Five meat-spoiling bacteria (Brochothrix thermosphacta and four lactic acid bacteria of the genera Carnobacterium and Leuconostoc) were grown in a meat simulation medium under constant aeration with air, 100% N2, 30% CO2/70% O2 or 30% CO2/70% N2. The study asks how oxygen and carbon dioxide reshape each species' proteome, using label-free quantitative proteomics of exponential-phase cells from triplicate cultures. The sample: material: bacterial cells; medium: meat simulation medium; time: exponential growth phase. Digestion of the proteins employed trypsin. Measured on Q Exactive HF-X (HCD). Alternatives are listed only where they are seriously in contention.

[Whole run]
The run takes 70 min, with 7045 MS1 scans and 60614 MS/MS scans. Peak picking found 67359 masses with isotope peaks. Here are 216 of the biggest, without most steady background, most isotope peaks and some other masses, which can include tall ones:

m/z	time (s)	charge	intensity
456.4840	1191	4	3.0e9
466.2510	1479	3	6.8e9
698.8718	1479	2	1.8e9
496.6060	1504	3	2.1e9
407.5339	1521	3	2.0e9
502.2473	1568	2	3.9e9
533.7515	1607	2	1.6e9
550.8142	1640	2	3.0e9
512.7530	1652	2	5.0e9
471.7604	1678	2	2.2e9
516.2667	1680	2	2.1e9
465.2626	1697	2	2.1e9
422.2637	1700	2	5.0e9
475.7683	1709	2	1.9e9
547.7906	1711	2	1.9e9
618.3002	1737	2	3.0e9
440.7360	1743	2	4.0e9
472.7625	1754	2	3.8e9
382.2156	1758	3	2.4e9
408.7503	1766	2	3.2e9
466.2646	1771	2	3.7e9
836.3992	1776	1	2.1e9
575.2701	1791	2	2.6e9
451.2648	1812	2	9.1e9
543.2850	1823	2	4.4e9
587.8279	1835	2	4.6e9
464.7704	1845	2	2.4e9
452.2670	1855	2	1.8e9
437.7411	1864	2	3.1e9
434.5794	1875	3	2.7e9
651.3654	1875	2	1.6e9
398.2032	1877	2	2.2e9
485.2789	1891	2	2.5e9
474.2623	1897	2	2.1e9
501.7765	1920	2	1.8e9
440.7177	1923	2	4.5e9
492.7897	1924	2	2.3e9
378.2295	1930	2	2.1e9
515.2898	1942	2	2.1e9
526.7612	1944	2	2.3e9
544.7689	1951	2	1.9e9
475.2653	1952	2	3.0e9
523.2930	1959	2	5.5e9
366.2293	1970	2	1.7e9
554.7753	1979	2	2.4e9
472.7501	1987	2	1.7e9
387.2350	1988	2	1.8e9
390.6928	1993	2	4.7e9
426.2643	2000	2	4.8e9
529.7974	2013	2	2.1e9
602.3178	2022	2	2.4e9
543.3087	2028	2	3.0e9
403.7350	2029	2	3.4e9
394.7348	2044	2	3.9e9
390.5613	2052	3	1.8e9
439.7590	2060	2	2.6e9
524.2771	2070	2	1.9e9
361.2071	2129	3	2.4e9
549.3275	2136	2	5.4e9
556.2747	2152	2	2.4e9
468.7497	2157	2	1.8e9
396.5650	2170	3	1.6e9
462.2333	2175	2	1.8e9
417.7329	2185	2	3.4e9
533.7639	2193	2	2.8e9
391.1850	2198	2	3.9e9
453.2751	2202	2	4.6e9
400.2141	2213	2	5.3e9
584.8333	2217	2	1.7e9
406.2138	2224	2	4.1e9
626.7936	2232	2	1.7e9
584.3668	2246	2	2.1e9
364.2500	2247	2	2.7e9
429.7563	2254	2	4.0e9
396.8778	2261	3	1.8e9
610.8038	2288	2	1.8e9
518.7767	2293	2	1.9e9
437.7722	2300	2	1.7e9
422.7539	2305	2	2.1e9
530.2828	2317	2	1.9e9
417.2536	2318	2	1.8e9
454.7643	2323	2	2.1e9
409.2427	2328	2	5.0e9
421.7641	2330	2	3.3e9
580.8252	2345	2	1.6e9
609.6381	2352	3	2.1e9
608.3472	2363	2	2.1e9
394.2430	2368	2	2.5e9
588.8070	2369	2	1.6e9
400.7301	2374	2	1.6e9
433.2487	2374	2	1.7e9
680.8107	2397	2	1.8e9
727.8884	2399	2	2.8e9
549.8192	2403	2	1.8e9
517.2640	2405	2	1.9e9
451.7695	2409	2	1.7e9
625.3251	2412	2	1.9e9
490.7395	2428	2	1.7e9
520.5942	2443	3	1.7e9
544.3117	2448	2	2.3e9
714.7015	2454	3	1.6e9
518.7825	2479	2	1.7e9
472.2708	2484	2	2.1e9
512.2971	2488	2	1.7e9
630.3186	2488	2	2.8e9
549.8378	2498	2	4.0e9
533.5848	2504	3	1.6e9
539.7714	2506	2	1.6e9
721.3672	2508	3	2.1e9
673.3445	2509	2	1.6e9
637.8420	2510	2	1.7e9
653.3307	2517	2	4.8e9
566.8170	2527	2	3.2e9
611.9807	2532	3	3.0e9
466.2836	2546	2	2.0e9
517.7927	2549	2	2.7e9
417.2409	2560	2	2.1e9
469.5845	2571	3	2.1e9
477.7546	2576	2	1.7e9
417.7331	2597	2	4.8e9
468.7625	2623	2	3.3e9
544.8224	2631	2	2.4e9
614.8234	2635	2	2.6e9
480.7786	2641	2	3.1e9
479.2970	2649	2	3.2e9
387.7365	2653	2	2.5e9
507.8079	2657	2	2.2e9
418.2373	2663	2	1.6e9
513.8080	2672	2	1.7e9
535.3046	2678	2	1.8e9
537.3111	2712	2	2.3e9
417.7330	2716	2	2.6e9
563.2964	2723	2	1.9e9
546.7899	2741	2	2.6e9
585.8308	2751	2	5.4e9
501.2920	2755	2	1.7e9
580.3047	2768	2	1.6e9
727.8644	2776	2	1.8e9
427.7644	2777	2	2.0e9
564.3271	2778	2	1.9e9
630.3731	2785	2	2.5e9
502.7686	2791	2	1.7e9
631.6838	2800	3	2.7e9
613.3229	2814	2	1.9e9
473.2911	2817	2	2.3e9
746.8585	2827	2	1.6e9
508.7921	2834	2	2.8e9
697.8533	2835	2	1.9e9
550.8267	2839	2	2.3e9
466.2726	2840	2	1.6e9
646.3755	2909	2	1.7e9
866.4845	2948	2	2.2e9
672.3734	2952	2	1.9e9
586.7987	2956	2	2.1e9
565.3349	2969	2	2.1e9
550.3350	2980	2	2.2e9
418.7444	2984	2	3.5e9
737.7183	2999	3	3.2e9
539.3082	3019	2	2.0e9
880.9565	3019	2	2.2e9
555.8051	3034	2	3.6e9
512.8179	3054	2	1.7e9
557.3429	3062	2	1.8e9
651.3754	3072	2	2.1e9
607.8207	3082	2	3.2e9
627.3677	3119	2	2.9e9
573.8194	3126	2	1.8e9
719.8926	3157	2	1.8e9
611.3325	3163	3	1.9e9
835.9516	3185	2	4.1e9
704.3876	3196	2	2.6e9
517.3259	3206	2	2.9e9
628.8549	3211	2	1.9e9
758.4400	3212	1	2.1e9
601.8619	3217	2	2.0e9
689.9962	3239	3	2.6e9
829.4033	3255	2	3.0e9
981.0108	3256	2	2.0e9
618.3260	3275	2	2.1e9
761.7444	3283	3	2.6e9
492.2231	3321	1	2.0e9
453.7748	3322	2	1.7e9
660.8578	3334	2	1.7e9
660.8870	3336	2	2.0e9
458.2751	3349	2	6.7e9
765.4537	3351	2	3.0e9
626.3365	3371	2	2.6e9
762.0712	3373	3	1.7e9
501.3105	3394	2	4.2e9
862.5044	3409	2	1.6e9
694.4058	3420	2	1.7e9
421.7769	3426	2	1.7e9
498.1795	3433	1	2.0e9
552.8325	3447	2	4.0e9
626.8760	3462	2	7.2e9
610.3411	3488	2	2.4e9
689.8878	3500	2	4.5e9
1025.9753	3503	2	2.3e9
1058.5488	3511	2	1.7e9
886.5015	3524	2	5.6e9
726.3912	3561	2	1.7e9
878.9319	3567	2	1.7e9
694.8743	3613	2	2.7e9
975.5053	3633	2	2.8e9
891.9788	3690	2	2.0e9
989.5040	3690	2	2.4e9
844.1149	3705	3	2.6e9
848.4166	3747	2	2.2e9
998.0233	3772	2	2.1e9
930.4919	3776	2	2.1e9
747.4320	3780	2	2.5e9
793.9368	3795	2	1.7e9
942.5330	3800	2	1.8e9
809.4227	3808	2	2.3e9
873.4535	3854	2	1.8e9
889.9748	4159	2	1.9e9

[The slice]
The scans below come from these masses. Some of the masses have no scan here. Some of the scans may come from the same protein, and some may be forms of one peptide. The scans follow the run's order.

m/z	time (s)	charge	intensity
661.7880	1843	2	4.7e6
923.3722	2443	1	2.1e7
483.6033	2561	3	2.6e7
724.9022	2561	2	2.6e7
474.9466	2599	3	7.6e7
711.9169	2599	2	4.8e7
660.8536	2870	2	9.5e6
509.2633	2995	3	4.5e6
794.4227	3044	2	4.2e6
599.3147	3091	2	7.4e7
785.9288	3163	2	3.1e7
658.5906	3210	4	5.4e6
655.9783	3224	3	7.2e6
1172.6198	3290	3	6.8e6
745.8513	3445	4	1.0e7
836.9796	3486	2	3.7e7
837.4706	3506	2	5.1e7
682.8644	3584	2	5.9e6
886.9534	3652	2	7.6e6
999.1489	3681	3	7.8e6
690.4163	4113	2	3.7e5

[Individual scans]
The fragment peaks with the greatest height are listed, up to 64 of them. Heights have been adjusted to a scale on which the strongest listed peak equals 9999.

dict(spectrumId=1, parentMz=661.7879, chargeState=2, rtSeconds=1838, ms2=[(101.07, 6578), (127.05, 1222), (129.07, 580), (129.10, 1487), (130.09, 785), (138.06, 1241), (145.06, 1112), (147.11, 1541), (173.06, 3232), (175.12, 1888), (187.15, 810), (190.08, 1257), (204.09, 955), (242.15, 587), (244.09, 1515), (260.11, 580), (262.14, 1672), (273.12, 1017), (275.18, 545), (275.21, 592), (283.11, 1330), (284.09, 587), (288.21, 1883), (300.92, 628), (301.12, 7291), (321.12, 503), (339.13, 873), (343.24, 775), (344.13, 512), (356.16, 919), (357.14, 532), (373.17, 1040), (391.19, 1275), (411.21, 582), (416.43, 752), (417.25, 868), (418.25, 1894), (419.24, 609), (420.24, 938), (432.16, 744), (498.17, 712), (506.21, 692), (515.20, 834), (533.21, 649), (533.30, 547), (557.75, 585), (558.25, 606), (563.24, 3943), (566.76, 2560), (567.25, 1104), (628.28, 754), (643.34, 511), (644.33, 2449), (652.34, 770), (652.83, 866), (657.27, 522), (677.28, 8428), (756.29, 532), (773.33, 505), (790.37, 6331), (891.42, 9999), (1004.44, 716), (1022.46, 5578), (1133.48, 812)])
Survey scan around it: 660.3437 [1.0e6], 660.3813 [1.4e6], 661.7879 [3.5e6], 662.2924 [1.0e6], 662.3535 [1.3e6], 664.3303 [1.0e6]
Best candidate: GDQMTINGDEDK (prob. 0.99)
Source protein: PhoH-like protein (C122C_0610, A0A9Q3XVX3)
Peak assignments: 147.11 [y1 +K]; 262.14 [y2 +D]; 391.19 [y3 +E]; 506.21 [y4 +D]; 563.24 [y5 +G]; 677.28 [y6 +N]; 790.37 [y7 +I]; 891.42 [y8 +T]; 1022.46 [y9 +M]; 173.06 [b2 +GD]; 301.12 [b3 +Q]; 432.16 [b4 +M]; 533.21 [b5 +T]; 129.10 [y1-H2O]; 130.09 [y1-NH3]; 373.17 [y3-H2O]; 773.33 [y7-NH3]; 1133.48 [y10-NH3]; 566.76 [y10-H2O^2]; 567.25 [y10-NH3^2]; 283.11 [b3-H2O]; 284.09 [b3-NH3]; 515.20 [b5-H2O]; 628.28 [b6-H2O]; 145.06 [a2]; 273.12 [a3]; 244.09 [internal-DQ]; 260.11 [internal-QM]; 101.07 [immonium Q]

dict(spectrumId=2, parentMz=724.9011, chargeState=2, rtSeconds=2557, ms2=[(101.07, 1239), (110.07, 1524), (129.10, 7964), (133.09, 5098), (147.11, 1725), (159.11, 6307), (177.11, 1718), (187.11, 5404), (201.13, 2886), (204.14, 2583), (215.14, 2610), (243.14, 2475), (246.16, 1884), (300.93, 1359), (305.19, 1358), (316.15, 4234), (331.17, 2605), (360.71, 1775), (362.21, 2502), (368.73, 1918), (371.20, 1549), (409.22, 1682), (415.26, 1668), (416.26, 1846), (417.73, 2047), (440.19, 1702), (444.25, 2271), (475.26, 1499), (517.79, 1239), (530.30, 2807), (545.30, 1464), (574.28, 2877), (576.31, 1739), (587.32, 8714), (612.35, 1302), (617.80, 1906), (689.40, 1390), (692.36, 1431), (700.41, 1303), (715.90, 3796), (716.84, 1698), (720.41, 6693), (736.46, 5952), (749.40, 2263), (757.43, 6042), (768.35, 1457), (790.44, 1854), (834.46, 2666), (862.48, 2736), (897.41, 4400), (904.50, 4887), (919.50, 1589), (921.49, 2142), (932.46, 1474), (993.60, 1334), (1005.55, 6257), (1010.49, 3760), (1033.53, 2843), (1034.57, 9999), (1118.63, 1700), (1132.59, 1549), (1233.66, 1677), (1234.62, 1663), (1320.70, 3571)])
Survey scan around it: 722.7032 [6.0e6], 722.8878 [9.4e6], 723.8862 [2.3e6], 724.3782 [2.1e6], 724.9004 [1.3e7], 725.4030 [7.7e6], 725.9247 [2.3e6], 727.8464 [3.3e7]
Best candidate: KSDITFGIGPAGTGK (prob. 0.99)
Source protein: PhoH-like protein (C122C_0610, A0A9Q3XVX3)
Peak assignments: 147.11 [y1 +K]; 204.14 [y2 +G]; 305.19 [y3 +T]; 362.21 [y4 +G]; 530.30 [y6 +PA]; 587.32 [y7 +G]; 700.41 [y8 +I]; 757.43 [y9 +G]; 904.50 [y10 +F]; 1005.55 [y11 +T]; 1118.63 [y12 +I]; 1233.66 [y13 +D]; 1320.70 [y14 +S]; 331.17 [b3 +KSD]; 444.25 [b4 +I]; 545.30 [b5 +T]; 692.36 [b6 +F]; 862.48 [b8 +GI]; 919.50 [b9 +G]; 129.10 [y1-H2O]; 187.11 [y2-NH3]; 416.26 [a4]; 715.90 [parent-H2O^2]; 316.15 [internal-SDI]

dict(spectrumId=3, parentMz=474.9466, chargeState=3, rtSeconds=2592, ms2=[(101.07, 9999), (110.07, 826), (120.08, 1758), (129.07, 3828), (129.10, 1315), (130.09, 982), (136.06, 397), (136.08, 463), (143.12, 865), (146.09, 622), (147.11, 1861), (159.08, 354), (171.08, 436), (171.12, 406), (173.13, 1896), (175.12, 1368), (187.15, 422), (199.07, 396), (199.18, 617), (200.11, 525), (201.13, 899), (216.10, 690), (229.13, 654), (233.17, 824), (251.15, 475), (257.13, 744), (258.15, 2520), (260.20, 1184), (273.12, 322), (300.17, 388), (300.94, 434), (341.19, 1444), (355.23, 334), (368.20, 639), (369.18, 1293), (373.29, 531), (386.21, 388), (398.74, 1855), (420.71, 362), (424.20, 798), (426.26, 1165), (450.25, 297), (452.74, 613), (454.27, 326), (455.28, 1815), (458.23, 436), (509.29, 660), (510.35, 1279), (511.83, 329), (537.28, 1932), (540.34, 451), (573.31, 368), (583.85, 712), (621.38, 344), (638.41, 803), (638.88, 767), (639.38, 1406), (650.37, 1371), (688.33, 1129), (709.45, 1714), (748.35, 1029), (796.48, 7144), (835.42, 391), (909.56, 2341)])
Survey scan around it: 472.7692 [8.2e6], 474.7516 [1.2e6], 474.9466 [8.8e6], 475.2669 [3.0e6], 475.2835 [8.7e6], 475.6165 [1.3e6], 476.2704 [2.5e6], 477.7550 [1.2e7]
Best candidate: GAQSGLISAQHILK (prob. 0.99)
Source protein: PhoH-like protein (C122C_0610, A0A9Q3XVX3)
Peak assignments: 147.11 [y1 +K]; 260.20 [y2 +L]; 373.29 [y3 +I]; 187.15 [y3^2]; 510.35 [y4 +H]; 638.41 [y5 +Q]; 709.45 [y6 +A]; 355.23 [y6^2]; 796.48 [y7 +S]; 398.74 [y7^2]; 909.56 [y8 +I]; 455.28 [y8^2]; 511.83 [y9^2 +L]; 540.34 [y10^2 +G]; 583.85 [y11^2 +S]; 129.07 [b2 +GA]; 257.13 [b3 +Q]; 129.10 [y1-H2O]; 130.09 [y1-NH3]; 621.38 [y5-NH3]; 638.88 [y12-H2O^2]; 639.38 [y12-NH3^2]; 573.31 [b12-H2O^2]; 101.07 [a2]; 229.13 [a3]; 143.12 [internal-GL-CO]; 159.08 [internal-SA]; 171.12 [internal-GL]; 173.13 [internal-IS-CO]; 200.11 [internal-AQ]; 201.13 [internal-IS]; 216.10 [internal-QS]; 251.15 [internal-HI]; 258.15 [internal-SGL]; 273.12 [internal-QSG]; 386.21 [internal-QSGL]; 424.20 [internal-SAQH]; 450.25 [internal-AQHI]; 110.07 [immonium H]

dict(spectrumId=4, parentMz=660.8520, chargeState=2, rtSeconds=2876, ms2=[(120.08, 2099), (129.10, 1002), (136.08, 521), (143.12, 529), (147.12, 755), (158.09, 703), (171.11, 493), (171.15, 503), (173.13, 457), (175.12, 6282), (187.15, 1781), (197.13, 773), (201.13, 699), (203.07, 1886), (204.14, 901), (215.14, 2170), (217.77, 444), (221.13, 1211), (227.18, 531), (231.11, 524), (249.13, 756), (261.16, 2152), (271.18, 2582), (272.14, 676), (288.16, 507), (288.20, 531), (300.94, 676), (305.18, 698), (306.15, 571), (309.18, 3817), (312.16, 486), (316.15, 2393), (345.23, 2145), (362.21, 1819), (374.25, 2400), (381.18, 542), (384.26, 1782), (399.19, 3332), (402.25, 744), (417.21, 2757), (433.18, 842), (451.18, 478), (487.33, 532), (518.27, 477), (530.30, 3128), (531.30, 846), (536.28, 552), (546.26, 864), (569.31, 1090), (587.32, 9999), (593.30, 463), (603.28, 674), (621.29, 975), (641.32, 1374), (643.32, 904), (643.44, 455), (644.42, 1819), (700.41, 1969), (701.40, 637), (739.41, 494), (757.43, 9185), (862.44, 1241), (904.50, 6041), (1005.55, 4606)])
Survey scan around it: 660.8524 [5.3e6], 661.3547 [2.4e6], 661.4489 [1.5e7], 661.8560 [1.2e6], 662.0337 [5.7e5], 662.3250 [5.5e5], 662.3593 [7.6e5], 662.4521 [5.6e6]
Compared with scan 2, the neutral mass is about 128.10 Da lighter. The peaks in common include that scan's y3, y4, y6, y7, y8, y9, y10 and y11. Moved by the same mass: scan 2's b3 to 203.07 (b2 here), b4 to 316.15 (b3 here), b5 to 417.21 (b4 here).
Best candidate: SDITFGIGPAGTGK (prob. 0.99)
Source protein: PhoH-like protein (C122C_0610, A0A9Q3XVX3)
Peak assignments: 147.12 [y1 +K]; 204.14 [y2 +G]; 305.18 [y3 +T]; 362.21 [y4 +G]; 530.30 [y6 +PA]; 587.32 [y7 +G]; 700.41 [y8 +I]; 757.43 [y9 +G]; 904.50 [y10 +F]; 1005.55 [y11 +T]; 203.07 [b2 +SD]; 316.15 [b3 +I]; 417.21 [b4 +T]; 621.29 [b6 +FG]; 129.10 [y1-H2O]; 569.31 [y7-H2O]; 399.19 [b4-H2O]; 546.26 [b5-H2O]; 603.28 [b6-H2O]; 288.16 [a3]; 593.30 [a6]; 143.12 [internal-GI-CO]; 171.11 [internal-GI]; 187.15 [internal-IT-CO]; 197.13 [internal-IT-H2O]; 215.14 [internal-IT]; 221.13 [internal-TF-CO]; 231.11 [internal-TF-H2O]; 249.13 [internal-TF]; 306.15 [internal-TFG]; 120.08 [immonium F]

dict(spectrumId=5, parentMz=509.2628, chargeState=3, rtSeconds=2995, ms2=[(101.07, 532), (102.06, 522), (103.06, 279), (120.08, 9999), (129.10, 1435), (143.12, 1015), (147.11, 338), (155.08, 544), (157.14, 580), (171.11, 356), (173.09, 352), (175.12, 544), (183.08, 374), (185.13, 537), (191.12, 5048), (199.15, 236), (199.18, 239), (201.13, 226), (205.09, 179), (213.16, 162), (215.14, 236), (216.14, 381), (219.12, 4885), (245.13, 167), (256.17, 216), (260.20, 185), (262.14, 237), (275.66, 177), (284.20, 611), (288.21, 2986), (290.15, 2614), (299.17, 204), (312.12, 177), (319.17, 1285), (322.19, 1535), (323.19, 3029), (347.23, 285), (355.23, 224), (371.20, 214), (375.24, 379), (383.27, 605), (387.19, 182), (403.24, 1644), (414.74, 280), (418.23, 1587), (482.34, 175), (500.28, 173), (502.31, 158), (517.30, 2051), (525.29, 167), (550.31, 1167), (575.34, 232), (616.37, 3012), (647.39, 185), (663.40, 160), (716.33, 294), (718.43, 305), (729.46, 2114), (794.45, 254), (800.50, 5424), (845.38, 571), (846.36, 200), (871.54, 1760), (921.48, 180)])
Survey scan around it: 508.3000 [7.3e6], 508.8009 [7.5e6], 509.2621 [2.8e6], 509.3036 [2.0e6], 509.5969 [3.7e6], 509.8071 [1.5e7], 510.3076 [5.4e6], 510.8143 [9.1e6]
Best candidate: EAEFKEELFN[Deamidated]LR (prob. 0.99)
Source protein: Large ribosomal subunit protein uL29 (rpmC, A0A9Q3XSP5)
Peak assignments: 175.12 [y1 +R]; 288.21 [y2 +L]; 403.24 [y3 +N[Deamidated]]; 550.31 [y4 +F]; 275.66 [y4^2]; 663.40 [y5 +L]; 921.48 [y7 +EE]; 525.29 [y8^2 +K]; 183.08 [b2-H2O]; 312.12 [b3-H2O]; 716.33 [b6-H2O]; 845.38 [b7-H2O]; 846.36 [b7-NH3]; 102.06 [a1]; 173.09 [a2]; 387.19 [internal-KEE]; 500.28 [internal-KEEL]; 120.08 [immonium F]

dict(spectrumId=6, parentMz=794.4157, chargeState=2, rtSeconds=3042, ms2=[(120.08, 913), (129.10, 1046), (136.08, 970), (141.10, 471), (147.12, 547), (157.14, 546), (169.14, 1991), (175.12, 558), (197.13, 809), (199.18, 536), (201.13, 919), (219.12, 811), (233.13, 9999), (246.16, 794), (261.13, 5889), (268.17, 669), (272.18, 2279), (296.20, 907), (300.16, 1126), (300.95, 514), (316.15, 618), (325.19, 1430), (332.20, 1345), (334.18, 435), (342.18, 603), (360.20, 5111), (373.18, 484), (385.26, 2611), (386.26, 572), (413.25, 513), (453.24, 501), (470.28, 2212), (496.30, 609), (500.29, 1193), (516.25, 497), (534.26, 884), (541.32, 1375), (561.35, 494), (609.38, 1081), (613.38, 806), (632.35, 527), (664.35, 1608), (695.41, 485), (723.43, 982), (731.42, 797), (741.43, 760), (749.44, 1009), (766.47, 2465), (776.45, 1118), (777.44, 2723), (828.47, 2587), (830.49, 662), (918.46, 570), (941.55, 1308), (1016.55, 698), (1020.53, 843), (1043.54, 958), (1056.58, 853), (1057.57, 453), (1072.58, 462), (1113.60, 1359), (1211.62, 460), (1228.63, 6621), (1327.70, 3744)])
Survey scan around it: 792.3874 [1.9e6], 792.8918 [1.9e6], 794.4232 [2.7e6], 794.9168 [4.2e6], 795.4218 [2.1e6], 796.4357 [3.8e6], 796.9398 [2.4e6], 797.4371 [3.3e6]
Best candidate: M[Oxidation]IVN[Deamidated]GDISQIDLPR (prob. 0.99)
Source protein: PhoH-like protein (C122C_0610, A0A9Q3XVX3)
Peak assignments: 175.12 [y1 +R]; 272.18 [y2 +P]; 385.26 [y3 +L]; 500.29 [y4 +D]; 613.38 [y5 +I]; 741.43 [y6 +Q]; 828.47 [y7 +S]; 941.55 [y8 +I]; 1056.58 [y9 +D]; 1113.60 [y10 +G]; 1228.63 [y11 +N[Deamidated]]; 1327.70 [y12 +V]; 664.35 [y12^2]; 261.13 [b2 +M[Oxidation]I]; 360.20 [b3 +V]; 723.43 [y6-H2O]; 197.13 [b2-CH4SO]; 296.20 [b3-CH4SO]; 233.13 [a2]; 332.20 [a3]; 201.13 [internal-IS]; 316.15 [internal-DIS]; 373.18 [internal-GDIS]

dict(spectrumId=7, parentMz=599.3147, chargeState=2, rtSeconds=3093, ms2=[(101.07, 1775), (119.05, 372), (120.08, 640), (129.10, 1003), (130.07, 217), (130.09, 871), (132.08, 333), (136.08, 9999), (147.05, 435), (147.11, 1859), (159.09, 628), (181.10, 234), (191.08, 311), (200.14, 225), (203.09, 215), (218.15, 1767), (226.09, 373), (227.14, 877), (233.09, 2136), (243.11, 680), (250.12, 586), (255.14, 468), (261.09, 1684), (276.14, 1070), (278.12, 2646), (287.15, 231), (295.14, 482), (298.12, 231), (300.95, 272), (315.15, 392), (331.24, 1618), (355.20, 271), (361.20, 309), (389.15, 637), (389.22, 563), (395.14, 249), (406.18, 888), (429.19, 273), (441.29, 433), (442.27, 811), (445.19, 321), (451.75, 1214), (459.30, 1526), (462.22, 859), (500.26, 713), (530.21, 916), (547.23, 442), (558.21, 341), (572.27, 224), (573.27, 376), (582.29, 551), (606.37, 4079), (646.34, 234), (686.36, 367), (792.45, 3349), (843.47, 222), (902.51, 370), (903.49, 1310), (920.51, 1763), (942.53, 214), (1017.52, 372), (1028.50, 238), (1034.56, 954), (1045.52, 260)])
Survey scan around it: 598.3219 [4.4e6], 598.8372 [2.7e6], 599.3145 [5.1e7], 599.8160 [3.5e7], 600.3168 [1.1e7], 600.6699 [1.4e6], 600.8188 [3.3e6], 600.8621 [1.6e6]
Best candidate: YNQWFQLAK (prob. 0.99)
Source protein: Gfo/Idh/MocA family oxidoreductase (KIJ12_00645, A0A9Q3SX18)
Peak assignments: 147.11 [y1 +K]; 218.15 [y2 +A]; 331.24 [y3 +L]; 459.30 [y4 +Q]; 606.37 [y5 +F]; 792.45 [y6 +W]; 920.51 [y7 +Q]; 1034.56 [y8 +N]; 278.12 [b2 +YN]; 406.18 [b3 +Q]; 129.10 [y1-H2O]; 130.09 [y1-NH3]; 200.14 [y2-H2O]; 441.29 [y4-H2O]; 442.27 [y4-NH3]; 903.49 [y7-NH3]; 261.09 [b2-NH3]; 389.15 [b3-NH3]; 250.12 [a2]; 243.11 [internal-NQ]; 276.14 [internal-FQ]; 429.19 [internal-NQW]; 462.22 [internal-QWF]; 101.07 [immonium Q]; 120.08 [immonium F]; 136.08 [immonium Y]; 159.09 [immonium W]

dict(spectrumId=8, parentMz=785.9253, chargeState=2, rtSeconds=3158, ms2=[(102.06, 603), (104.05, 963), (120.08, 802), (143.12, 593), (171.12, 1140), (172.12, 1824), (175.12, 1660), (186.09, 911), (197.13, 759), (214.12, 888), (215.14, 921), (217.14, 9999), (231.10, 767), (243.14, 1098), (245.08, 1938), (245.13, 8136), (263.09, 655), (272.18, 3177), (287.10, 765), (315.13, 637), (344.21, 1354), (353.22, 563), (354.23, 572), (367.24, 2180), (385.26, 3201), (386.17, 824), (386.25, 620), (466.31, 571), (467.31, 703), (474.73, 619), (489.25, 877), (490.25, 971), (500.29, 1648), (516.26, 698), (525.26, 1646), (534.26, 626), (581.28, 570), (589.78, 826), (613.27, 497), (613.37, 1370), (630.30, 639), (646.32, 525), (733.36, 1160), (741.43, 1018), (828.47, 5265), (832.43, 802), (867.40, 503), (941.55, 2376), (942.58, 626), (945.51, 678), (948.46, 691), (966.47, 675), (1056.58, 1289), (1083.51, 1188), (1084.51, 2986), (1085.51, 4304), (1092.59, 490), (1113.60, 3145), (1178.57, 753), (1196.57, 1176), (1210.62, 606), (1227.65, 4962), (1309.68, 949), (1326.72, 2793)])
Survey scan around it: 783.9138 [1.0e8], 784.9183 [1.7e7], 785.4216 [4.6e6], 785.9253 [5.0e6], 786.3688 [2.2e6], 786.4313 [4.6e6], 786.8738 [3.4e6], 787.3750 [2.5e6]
Against scan 6, this peptide measures about 16.98 Da lighter. Shared peaks include that scan's y3, y4, y5, y6, y7, y8, y9 and y10.
Best candidate: MIVNGDISQIDLPR (prob. 0.99)
Source protein: PhoH-like protein (C122C_0610, A0A9Q3XVX3)
Peak assignments: 175.12 [y1 +R]; 272.18 [y2 +P]; 385.26 [y3 +L]; 500.29 [y4 +D]; 613.37 [y5 +I]; 741.43 [y6 +Q]; 828.47 [y7 +S]; 941.55 [y8 +I]; 1056.58 [y9 +D]; 1113.60 [y10 +G]; 1227.65 [y11 +N]; 1326.72 [y12 +V]; 245.13 [b2 +MI]; 344.21 [b3 +V]; 630.30 [b6 +NGD]; 1210.62 [y11-NH3]; 1309.68 [y12-NH3]; 613.27 [b6-NH3]; 217.14 [a2]; 214.12 [internal-VN]; 287.10 [internal-NGD]; 386.17 [internal-VNGD]; 104.05 [immonium M]
Further peaks fit a co-eluting peptide: NAEYFLVSGGELDR (2+), giving 186.09 [b2]; 315.13 [b3]; 646.32 [y6]; 733.36 [y7]; 832.43 [y8]; 945.51 [y9]; 1092.59 [y10]

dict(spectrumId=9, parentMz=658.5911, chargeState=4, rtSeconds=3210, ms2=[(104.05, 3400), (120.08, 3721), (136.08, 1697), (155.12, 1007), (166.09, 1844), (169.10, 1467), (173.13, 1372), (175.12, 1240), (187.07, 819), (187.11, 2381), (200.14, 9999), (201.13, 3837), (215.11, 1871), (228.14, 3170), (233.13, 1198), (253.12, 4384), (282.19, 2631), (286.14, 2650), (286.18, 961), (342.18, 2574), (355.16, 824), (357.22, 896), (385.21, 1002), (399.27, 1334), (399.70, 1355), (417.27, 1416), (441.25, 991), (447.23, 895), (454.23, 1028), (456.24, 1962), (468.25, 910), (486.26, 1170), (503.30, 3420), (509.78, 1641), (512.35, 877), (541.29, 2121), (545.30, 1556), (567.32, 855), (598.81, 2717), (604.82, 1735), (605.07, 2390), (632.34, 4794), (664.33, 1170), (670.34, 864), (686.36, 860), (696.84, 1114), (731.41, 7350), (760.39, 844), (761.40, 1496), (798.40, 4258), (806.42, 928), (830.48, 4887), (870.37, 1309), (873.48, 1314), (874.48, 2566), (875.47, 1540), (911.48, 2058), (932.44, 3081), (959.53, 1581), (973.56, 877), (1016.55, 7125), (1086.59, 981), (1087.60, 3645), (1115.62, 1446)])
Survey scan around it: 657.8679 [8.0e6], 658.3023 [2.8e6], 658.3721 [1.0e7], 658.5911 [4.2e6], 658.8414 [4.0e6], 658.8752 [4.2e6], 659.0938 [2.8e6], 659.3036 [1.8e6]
Best candidate: VDPYLRPIYDAMN[Deamidated]GIIGAEHTQR as its M+1 isotope (prob. 0.90)
Source protein: PhoH-like protein (C122C_0610, A0A9Q3XVX3)
Peak assignments: 175.12 [y1 +R]; 541.29 [y4 +HTQ]; 670.34 [y5 +E]; 798.40 [y7 +GA]; 399.70 [y7^2]; 911.48 [y8 +I]; 456.24 [y8^2]; 598.81 [y11^2 +N[Deamidated]GI]; 664.33 [y12^2 +M]; 604.82 [y21^4]; 215.11 [b2 +VD]; 187.11 [a2]; 286.14 [internal-N[Deamidated]GI]; 104.05 [immonium M]; 136.08 [immonium Y]; 605.07 [y21^4 M+1]

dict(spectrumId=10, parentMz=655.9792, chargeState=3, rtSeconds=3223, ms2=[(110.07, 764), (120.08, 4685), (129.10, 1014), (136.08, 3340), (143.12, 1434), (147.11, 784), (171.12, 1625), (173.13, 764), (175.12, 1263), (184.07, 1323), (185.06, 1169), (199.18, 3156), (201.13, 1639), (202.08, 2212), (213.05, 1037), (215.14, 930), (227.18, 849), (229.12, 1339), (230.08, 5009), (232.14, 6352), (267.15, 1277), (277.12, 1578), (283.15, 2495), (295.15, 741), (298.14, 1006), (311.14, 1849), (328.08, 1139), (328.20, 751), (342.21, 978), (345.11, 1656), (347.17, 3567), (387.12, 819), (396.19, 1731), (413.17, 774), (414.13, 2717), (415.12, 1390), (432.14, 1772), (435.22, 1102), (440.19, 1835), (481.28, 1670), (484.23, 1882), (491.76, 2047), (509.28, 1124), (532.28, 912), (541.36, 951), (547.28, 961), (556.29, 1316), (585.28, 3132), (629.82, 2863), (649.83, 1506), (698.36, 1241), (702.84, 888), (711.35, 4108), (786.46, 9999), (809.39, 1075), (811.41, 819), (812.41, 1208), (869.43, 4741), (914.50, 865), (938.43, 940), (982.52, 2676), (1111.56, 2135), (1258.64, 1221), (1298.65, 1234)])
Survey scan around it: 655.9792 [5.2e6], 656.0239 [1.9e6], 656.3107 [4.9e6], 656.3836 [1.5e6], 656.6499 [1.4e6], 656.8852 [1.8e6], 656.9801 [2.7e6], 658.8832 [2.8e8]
Best candidate: NDDSIYFELGNITHN[Deamidated]GR (prob. 0.99)
Source protein: Uncharacterized protein (C122C_0937, A0A9Q3SY85)
Peak assignments: 175.12 [y1 +R]; 232.14 [y2 +G]; 347.17 [y3 +N[Deamidated]]; 484.23 [y4 +H]; 585.28 [y5 +T]; 698.36 [y6 +I]; 812.41 [y7 +N]; 869.43 [y8 +G]; 435.22 [y8^2]; 982.52 [y9 +L]; 491.76 [y9^2]; 1111.56 [y10 +E]; 556.29 [y10^2]; 1258.64 [y11 +F]; 629.82 [y11^2]; 711.35 [y12^2 +Y]; 811.41 [y14^2 +SI]; 230.08 [b2 +ND]; 345.11 [b3 +D]; 432.14 [b4 +S]; 547.28 [y10-H2O^2]; 702.84 [y12-NH3^2]; 213.05 [b2-NH3]; 328.08 [b3-NH3]; 414.13 [b4-H2O]; 415.12 [b4-NH3]; 202.08 [a2]; 143.12 [internal-LG-CO]; 171.12 [internal-LG]; 173.13 [internal-SI-CO]; 201.13 [internal-SI]; 215.14 [internal-IT]; 277.12 [internal-FE]; 283.15 [internal-YF-CO]; 311.14 [internal-YF]; 440.19 [internal-YFE]; 110.07 [immonium H]; 120.08 [immonium F]; 136.08 [immonium Y]

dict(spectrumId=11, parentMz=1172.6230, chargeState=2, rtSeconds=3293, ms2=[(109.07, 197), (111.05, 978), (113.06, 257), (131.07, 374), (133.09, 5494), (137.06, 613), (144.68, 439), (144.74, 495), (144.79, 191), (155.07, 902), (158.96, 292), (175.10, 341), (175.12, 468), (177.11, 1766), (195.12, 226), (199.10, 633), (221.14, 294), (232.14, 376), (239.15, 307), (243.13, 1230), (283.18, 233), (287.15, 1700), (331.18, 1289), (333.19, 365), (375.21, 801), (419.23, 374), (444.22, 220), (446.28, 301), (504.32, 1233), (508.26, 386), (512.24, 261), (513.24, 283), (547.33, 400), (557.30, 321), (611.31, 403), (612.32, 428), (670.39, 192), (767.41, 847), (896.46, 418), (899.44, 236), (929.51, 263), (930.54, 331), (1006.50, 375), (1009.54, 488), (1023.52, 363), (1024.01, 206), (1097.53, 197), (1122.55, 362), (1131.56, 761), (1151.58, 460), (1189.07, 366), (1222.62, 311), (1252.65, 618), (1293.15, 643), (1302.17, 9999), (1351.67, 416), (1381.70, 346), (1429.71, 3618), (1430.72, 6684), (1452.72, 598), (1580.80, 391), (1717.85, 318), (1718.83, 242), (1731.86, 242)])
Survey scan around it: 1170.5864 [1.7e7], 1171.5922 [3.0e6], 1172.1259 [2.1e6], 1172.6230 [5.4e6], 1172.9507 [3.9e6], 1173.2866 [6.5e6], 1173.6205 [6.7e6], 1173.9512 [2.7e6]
Best candidate: no confident match

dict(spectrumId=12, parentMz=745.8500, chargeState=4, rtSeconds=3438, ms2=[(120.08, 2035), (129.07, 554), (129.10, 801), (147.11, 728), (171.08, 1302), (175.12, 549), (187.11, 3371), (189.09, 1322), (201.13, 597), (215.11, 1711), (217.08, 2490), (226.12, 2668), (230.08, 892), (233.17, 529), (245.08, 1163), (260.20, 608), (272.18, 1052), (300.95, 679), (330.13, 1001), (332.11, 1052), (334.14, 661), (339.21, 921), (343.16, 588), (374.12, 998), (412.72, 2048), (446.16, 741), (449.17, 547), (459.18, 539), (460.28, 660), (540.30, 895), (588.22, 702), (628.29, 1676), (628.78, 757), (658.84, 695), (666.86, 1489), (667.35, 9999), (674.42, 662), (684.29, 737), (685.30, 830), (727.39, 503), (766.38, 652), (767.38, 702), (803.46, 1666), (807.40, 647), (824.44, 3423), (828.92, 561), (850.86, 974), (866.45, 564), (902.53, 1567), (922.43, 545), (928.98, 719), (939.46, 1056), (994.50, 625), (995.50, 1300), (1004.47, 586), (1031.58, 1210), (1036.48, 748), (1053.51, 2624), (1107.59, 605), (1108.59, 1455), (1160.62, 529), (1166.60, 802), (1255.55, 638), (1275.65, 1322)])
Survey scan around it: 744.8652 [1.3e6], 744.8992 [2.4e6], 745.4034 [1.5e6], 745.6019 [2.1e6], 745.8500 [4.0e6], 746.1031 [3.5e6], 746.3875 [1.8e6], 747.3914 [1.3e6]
Best candidate: TDDNPMIHEAQDFADIINDPVENHTK as its M+1 isotope (prob. 0.90)
Source protein: Gfo/Idh/MocA family oxidoreductase (KIJ12_00645, A0A9Q3SX18)
Peak assignments: 147.11 [y1 +K]; 727.39 [y6]; 824.44 [y7 +P]; 412.72 [y7^2]; 939.46 [y8 +D]; 1053.51 [y9 +N]; 1166.60 [y10 +I]; 217.08 [b2 +TD]; 332.11 [b3 +D]; 446.16 [b4 +N]; 684.29 [b12^2]; 850.86 [b15^2 +FAD]; 129.10 [y1-H2O]; 807.40 [y7-NH3]; 1036.48 [y9-NH3]; 189.09 [a2]; 334.14 [internal-DFA]; 343.16 [internal-IND]; 449.17 [internal-DFAD]; 120.08 [immonium F]

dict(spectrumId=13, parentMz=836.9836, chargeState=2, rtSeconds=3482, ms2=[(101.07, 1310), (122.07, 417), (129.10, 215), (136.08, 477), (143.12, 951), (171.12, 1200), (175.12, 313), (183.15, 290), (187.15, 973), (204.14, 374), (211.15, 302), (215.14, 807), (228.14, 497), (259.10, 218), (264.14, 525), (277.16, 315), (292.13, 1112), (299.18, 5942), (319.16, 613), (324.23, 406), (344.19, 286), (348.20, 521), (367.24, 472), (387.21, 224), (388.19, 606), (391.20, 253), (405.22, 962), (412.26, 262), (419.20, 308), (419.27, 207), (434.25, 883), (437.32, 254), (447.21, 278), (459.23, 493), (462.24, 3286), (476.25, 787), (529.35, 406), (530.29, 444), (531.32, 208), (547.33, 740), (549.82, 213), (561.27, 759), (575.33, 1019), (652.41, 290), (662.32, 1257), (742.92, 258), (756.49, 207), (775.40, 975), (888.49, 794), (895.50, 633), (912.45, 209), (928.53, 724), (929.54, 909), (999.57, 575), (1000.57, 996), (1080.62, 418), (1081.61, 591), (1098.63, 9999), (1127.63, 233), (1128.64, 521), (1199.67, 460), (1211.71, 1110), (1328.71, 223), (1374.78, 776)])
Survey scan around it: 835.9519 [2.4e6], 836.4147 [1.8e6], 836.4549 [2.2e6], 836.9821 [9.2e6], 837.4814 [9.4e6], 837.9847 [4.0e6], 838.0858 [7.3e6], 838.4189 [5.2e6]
Best candidate: AVQYLPILLTNGADGK (prob. 0.90)
Source protein: Gfo/Idh/MocA family oxidoreductase (KIJ12_00645, A0A9Q3SX18)
Peak assignments: 204.14 [y2 +GK]; 319.16 [y3 +D]; 561.27 [y6 +NGA]; 662.32 [y7 +T]; 775.40 [y8 +L]; 888.49 [y9 +L]; 1098.63 [y11 +PI]; 549.82 [y11^2]; 1211.71 [y12 +L]; 1374.78 [y13 +Y]; 171.12 [b2 +AV]; 299.18 [b3 +Q]; 462.24 [b4 +Y]; 575.33 [b5 +L]; 129.10 [y1-H2O]; 1080.62 [y11-H2O]; 1081.61 [y11-NH3]; 742.92 [y14-H2O^2]; 143.12 [a2]; 434.25 [a4]; 547.33 [a5]; 183.15 [internal-LP-CO]; 211.15 [internal-LP]; 228.14 [internal-VQ]; 264.14 [internal-QY-CO]; 277.16 [internal-YL]; 292.13 [internal-QY]; 324.23 [internal-LPI]; 391.20 [internal-VQY]; 405.22 [internal-QYL]; 437.32 [internal-LPIL]; 652.41 [internal-PILLTN]; 101.07 [immonium Q]; 136.08 [immonium Y]
Further peaks fit a co-eluting peptide: TLEEAQAGDNIGALLR (2+), giving 175.12 [y1]; 215.14 [b2]; 344.19 [b3]; 529.35 [y5]; 756.49 [y7]; 928.53 [y9]; 999.57 [y10]; 1127.63 [y11]

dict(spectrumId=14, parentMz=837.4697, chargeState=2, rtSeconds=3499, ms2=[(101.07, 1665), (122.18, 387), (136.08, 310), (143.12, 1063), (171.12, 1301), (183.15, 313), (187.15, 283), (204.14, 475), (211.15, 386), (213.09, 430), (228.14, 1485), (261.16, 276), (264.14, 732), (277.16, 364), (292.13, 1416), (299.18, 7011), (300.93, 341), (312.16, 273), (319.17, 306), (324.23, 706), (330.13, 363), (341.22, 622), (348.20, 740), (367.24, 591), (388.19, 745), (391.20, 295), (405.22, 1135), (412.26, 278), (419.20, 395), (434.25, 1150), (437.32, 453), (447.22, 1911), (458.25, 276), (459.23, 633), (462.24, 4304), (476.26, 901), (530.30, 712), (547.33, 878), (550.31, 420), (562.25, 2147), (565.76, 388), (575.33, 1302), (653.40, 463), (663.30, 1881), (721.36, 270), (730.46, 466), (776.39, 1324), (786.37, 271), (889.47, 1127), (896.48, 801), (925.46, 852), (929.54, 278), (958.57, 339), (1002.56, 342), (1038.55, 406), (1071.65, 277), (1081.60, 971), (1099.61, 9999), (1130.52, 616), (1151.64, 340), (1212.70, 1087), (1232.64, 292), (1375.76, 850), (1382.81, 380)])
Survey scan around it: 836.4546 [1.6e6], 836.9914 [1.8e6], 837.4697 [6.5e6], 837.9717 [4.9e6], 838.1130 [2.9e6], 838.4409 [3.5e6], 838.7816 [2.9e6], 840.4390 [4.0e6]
Relative to scan 13, the neutral mass is about 0.97 Da heavier. The peaks in common include scan 13's b2, b3, b4, b5, y2 and y3. Shifted by that mass: scan 13's y6 to 562.25, y7 to 663.30, y8 to 776.39, y9 to 889.47, y11 to 1099.61.
Best candidate: AVQYLPILLTN[Deamidated]GADGK (prob. 0.99)
Source protein: Gfo/Idh/MocA family oxidoreductase (KIJ12_00645, A0A9Q3SX18)
Peak assignments: 204.14 [y2 +GK]; 319.17 [y3 +D]; 562.25 [y6 +N[Deamidated]GA]; 663.30 [y7 +T]; 776.39 [y8 +L]; 889.47 [y9 +L]; 1002.56 [y10 +I]; 1099.61 [y11 +P]; 550.31 [y11^2]; 1212.70 [y12 +L]; 1375.76 [y13 +Y]; 171.12 [b2 +AV]; 299.18 [b3 +Q]; 462.24 [b4 +Y]; 575.33 [b5 +L]; 1081.60 [y11-H2O]; 143.12 [a2]; 434.25 [a4]; 547.33 [a5]; 183.15 [internal-LP-CO]; 211.15 [internal-LP]; 228.14 [internal-VQ]; 264.14 [internal-QY-CO]; 277.16 [internal-YL]; 292.13 [internal-QY]; 324.23 [internal-LPI]; 391.20 [internal-VQY]; 405.22 [internal-QYL]; 437.32 [internal-LPIL]; 653.40 [internal-PILLTN[Deamidated]]; 101.07 [immonium Q]; 136.08 [immonium Y]

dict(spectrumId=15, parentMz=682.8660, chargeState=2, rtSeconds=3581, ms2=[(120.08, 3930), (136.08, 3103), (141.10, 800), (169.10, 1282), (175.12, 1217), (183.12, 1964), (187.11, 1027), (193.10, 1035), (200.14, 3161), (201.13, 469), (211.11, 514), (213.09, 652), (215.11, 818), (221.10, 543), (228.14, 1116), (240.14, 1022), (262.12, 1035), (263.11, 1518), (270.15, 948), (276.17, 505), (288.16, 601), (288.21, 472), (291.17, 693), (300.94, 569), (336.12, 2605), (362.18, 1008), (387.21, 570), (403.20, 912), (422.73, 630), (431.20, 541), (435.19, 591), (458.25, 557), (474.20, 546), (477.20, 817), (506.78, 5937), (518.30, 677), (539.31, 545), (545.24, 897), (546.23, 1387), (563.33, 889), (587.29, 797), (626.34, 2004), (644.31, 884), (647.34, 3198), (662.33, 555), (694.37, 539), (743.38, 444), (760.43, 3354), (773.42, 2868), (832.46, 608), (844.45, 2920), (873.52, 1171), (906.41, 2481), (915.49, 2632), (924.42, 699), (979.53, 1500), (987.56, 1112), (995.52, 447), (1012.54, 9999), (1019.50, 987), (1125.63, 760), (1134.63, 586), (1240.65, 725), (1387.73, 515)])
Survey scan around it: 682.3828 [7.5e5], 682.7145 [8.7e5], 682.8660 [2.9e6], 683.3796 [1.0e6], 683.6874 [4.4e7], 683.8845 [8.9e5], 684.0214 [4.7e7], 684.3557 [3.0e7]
Best candidate: ETFNLIEEITR (prob. 0.99)
Source protein: Uncharacterized protein (C122C_0937, A0A9Q3SY85)
Peak assignments: 175.12 [y1 +R]; 276.17 [y2 +T]; 518.30 [y4 +EI]; 647.34 [y5 +E]; 760.43 [y6 +I]; 873.52 [y7 +L]; 987.56 [y8 +N]; 1134.63 [y9 +F]; 213.09 [b2-H2O]; 474.20 [b4-H2O]; 587.29 [b5-H2O]; 120.08 [immonium F]
Further peaks fit a co-eluting peptide: QVGYDVFDLPAAFSNHIR (3+), giving 228.14 [b2]; 288.21 [y2]; 539.31 [y4]; 626.34 [y5]; 662.33 [b6]; 773.42 [y6]; 844.45 [y7]; 915.49 [y8]; 924.42 [b8]; 1012.54 [y9]; 1125.63 [y10]; 1240.65 [y11]; 1387.73 [y12]

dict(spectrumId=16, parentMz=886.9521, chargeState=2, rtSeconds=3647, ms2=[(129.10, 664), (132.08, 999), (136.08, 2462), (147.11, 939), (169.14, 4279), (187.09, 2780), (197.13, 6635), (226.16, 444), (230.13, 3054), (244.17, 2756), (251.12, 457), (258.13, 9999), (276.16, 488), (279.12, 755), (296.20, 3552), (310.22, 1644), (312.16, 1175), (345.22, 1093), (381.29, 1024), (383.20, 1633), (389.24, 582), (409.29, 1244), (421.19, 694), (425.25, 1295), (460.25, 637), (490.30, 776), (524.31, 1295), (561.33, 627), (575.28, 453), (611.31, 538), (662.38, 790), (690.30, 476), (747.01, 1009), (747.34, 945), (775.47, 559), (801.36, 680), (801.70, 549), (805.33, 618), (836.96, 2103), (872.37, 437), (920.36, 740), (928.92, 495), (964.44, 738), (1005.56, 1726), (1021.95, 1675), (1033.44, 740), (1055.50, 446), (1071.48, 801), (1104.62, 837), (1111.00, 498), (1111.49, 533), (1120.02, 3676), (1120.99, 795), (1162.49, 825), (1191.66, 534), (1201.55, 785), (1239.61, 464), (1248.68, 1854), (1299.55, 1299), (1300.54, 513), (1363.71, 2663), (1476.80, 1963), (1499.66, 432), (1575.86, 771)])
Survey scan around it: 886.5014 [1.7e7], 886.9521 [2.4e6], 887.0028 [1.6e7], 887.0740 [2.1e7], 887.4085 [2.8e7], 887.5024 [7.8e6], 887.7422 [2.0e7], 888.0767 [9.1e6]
Best candidate: MFIAAALETGEYELSK (prob. 0.45); MFIAAAIETGEYELSK (prob. 0.45)
Leucine and isoleucine cannot be told apart here.
Source protein: Gfo/Idh/MocA family oxidoreductase (KIJ12_00645, A0A9Q3SX18)
Peak assignments under the best match: 147.11 [y1 +K]; 1055.50 [y9]; 1239.61 [y11 +AL]; 279.12 [b2 +MF]; 611.31 [y11-H2O^2]; 251.12 [a2]; 136.08 [immonium Y]

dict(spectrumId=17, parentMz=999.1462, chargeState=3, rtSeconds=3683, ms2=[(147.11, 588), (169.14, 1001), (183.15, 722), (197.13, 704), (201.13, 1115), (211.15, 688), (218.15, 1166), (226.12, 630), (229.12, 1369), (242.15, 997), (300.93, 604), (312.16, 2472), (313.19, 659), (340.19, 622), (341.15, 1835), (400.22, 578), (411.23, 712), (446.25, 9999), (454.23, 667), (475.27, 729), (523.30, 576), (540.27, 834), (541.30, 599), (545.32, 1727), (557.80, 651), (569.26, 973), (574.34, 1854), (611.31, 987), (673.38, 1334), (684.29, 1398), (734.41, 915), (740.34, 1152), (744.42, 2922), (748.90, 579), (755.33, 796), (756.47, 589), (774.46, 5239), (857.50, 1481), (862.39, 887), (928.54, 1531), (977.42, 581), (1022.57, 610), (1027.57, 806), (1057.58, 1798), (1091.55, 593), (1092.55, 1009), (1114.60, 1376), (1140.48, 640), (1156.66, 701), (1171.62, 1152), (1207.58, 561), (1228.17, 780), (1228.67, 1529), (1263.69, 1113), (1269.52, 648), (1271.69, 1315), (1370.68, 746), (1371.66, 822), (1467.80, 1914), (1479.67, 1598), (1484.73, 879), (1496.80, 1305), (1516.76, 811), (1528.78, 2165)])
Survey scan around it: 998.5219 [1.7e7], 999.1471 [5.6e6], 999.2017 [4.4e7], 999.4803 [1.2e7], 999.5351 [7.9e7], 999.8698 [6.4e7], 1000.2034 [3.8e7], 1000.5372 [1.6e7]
Best candidate: LENYINDHYQLLPLEYDGWEEWR (prob. 0.60)
Source protein: Uncharacterized protein (C122C_0937, A0A9Q3SY85), if the peptide is right
Peak assignments: 977.42 [y7]; 1140.48 [y8 +Y]; 1269.52 [y9 +E]; 1479.67 [y11 +PL]; 740.34 [y11^2]; 862.39 [b7]; 1516.76 [b12]

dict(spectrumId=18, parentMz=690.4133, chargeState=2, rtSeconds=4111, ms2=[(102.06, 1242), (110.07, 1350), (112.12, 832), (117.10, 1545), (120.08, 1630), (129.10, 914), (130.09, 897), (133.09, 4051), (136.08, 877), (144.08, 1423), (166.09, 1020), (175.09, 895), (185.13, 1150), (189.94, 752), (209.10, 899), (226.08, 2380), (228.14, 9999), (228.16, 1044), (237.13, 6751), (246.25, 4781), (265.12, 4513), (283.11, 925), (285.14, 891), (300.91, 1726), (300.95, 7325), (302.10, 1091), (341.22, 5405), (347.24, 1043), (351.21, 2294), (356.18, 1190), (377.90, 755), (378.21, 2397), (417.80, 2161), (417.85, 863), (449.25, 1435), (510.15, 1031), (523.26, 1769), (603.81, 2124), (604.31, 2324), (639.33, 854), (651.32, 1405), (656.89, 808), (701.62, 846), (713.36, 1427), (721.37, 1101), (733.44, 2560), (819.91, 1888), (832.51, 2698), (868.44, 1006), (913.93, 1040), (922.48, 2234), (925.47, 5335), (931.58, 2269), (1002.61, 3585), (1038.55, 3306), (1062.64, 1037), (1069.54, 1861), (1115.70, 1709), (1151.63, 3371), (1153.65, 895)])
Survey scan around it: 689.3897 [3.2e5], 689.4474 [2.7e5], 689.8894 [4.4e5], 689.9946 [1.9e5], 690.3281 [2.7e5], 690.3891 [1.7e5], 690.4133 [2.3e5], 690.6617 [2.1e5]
Best candidate: TYLAVVMAISALK (prob. 0.45); TYLAVVMAIASLK (prob. 0.40)
More than one sequence is compatible with the scan.
Peak assignments under the best match: 733.44 [y7]; 832.51 [y8 +V]; 931.58 [y9 +V]; 1002.61 [y10 +A]; 1115.70 [y11 +L]; 265.12 [b2 +TY]; 378.21 [b3 +L]; 449.25 [b4 +A]; 129.10 [y1-H2O]; 130.09 [y1-NH3]; 237.13 [a2]; 136.08 [immonium Y]

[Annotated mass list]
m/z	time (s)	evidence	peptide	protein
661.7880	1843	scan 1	GDQMTINGDEDK	PhoH-like protein (A0A9Q3XVX3)
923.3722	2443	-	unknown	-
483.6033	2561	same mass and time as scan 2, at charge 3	KSDITFGIGPAGTGK	PhoH-like protein (A0A9Q3XVX3)
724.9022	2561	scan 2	KSDITFGIGPAGTGK	PhoH-like protein (A0A9Q3XVX3)
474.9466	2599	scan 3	GAQSGLISAQHILK	PhoH-like protein (A0A9Q3XVX3)
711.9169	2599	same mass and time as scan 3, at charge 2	GAQSGLISAQHILK	PhoH-like protein (A0A9Q3XVX3)
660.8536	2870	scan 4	SDITFGIGPAGTGK	PhoH-like protein (A0A9Q3XVX3)
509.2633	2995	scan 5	EAEFKEELFN[Deamidated]LR	rpmC
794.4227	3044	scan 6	M[Oxidation]IVN[Deamidated]GDISQIDLPR	PhoH-like protein (A0A9Q3XVX3)
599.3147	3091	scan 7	YNQWFQLAK	Gfo/Idh/MocA family oxidoreductase (A0A9Q3SX18)
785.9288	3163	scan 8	MIVNGDISQIDLPR	PhoH-like protein (A0A9Q3XVX3)
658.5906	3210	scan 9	VDPYLRPIYDAMN[Deamidated]GIIGAEHTQR as its M+1 isotope	PhoH-like protein (A0A9Q3XVX3)
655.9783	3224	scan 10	NDDSIYFELGNITHN[Deamidated]GR	Uncharacterized protein (A0A9Q3SY85)
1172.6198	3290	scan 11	unknown	-
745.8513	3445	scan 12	TDDNPMIHEAQDFADIINDPVENHTK as its M+1 isotope	Gfo/Idh/MocA family oxidoreductase (A0A9Q3SX18)
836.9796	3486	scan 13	AVQYLPILLTNGADGK	Gfo/Idh/MocA family oxidoreductase (A0A9Q3SX18)
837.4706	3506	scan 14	AVQYLPILLTN[Deamidated]GADGK	Gfo/Idh/MocA family oxidoreductase (A0A9Q3SX18)
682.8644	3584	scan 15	ETFNLIEEITR	Uncharacterized protein (A0A9Q3SY85)
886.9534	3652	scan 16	MFIAAALETGEYELSK (I or L uncertain)	Gfo/Idh/MocA family oxidoreductase (A0A9Q3SX18)
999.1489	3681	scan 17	LENYINDHYQLLPLEYDGWEEWR (uncertain)	Uncharacterized protein (A0A9Q3SY85), if the peptide is right
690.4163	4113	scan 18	TYLAVVMAISALK (only a guess)	-

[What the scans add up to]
- Scans 1, 2, 3, 4, 6, 8 and 9: 6 peptides of PhoH-like protein (C122C_0610, A0A9Q3XVX3). These scans cover residues 43-54, 128-142, 186-208 and 259-286 of its 336 residues.
- Scans 7, 12, 13, 14 and 16: 4 peptides of Gfo/Idh/MocA family oxidoreductase (KIJ12_00645, A0A9Q3SX18). These scans cover residues 15-30, 198-213 and 275-309 of its 333 residues.
- Scans 10 and 15: 2 peptides of Uncharacterized protein (C122C_0937, A0A9Q3SY85). These scans cover residues 3-30 of its 100 residues. Scan 17 may belong here too.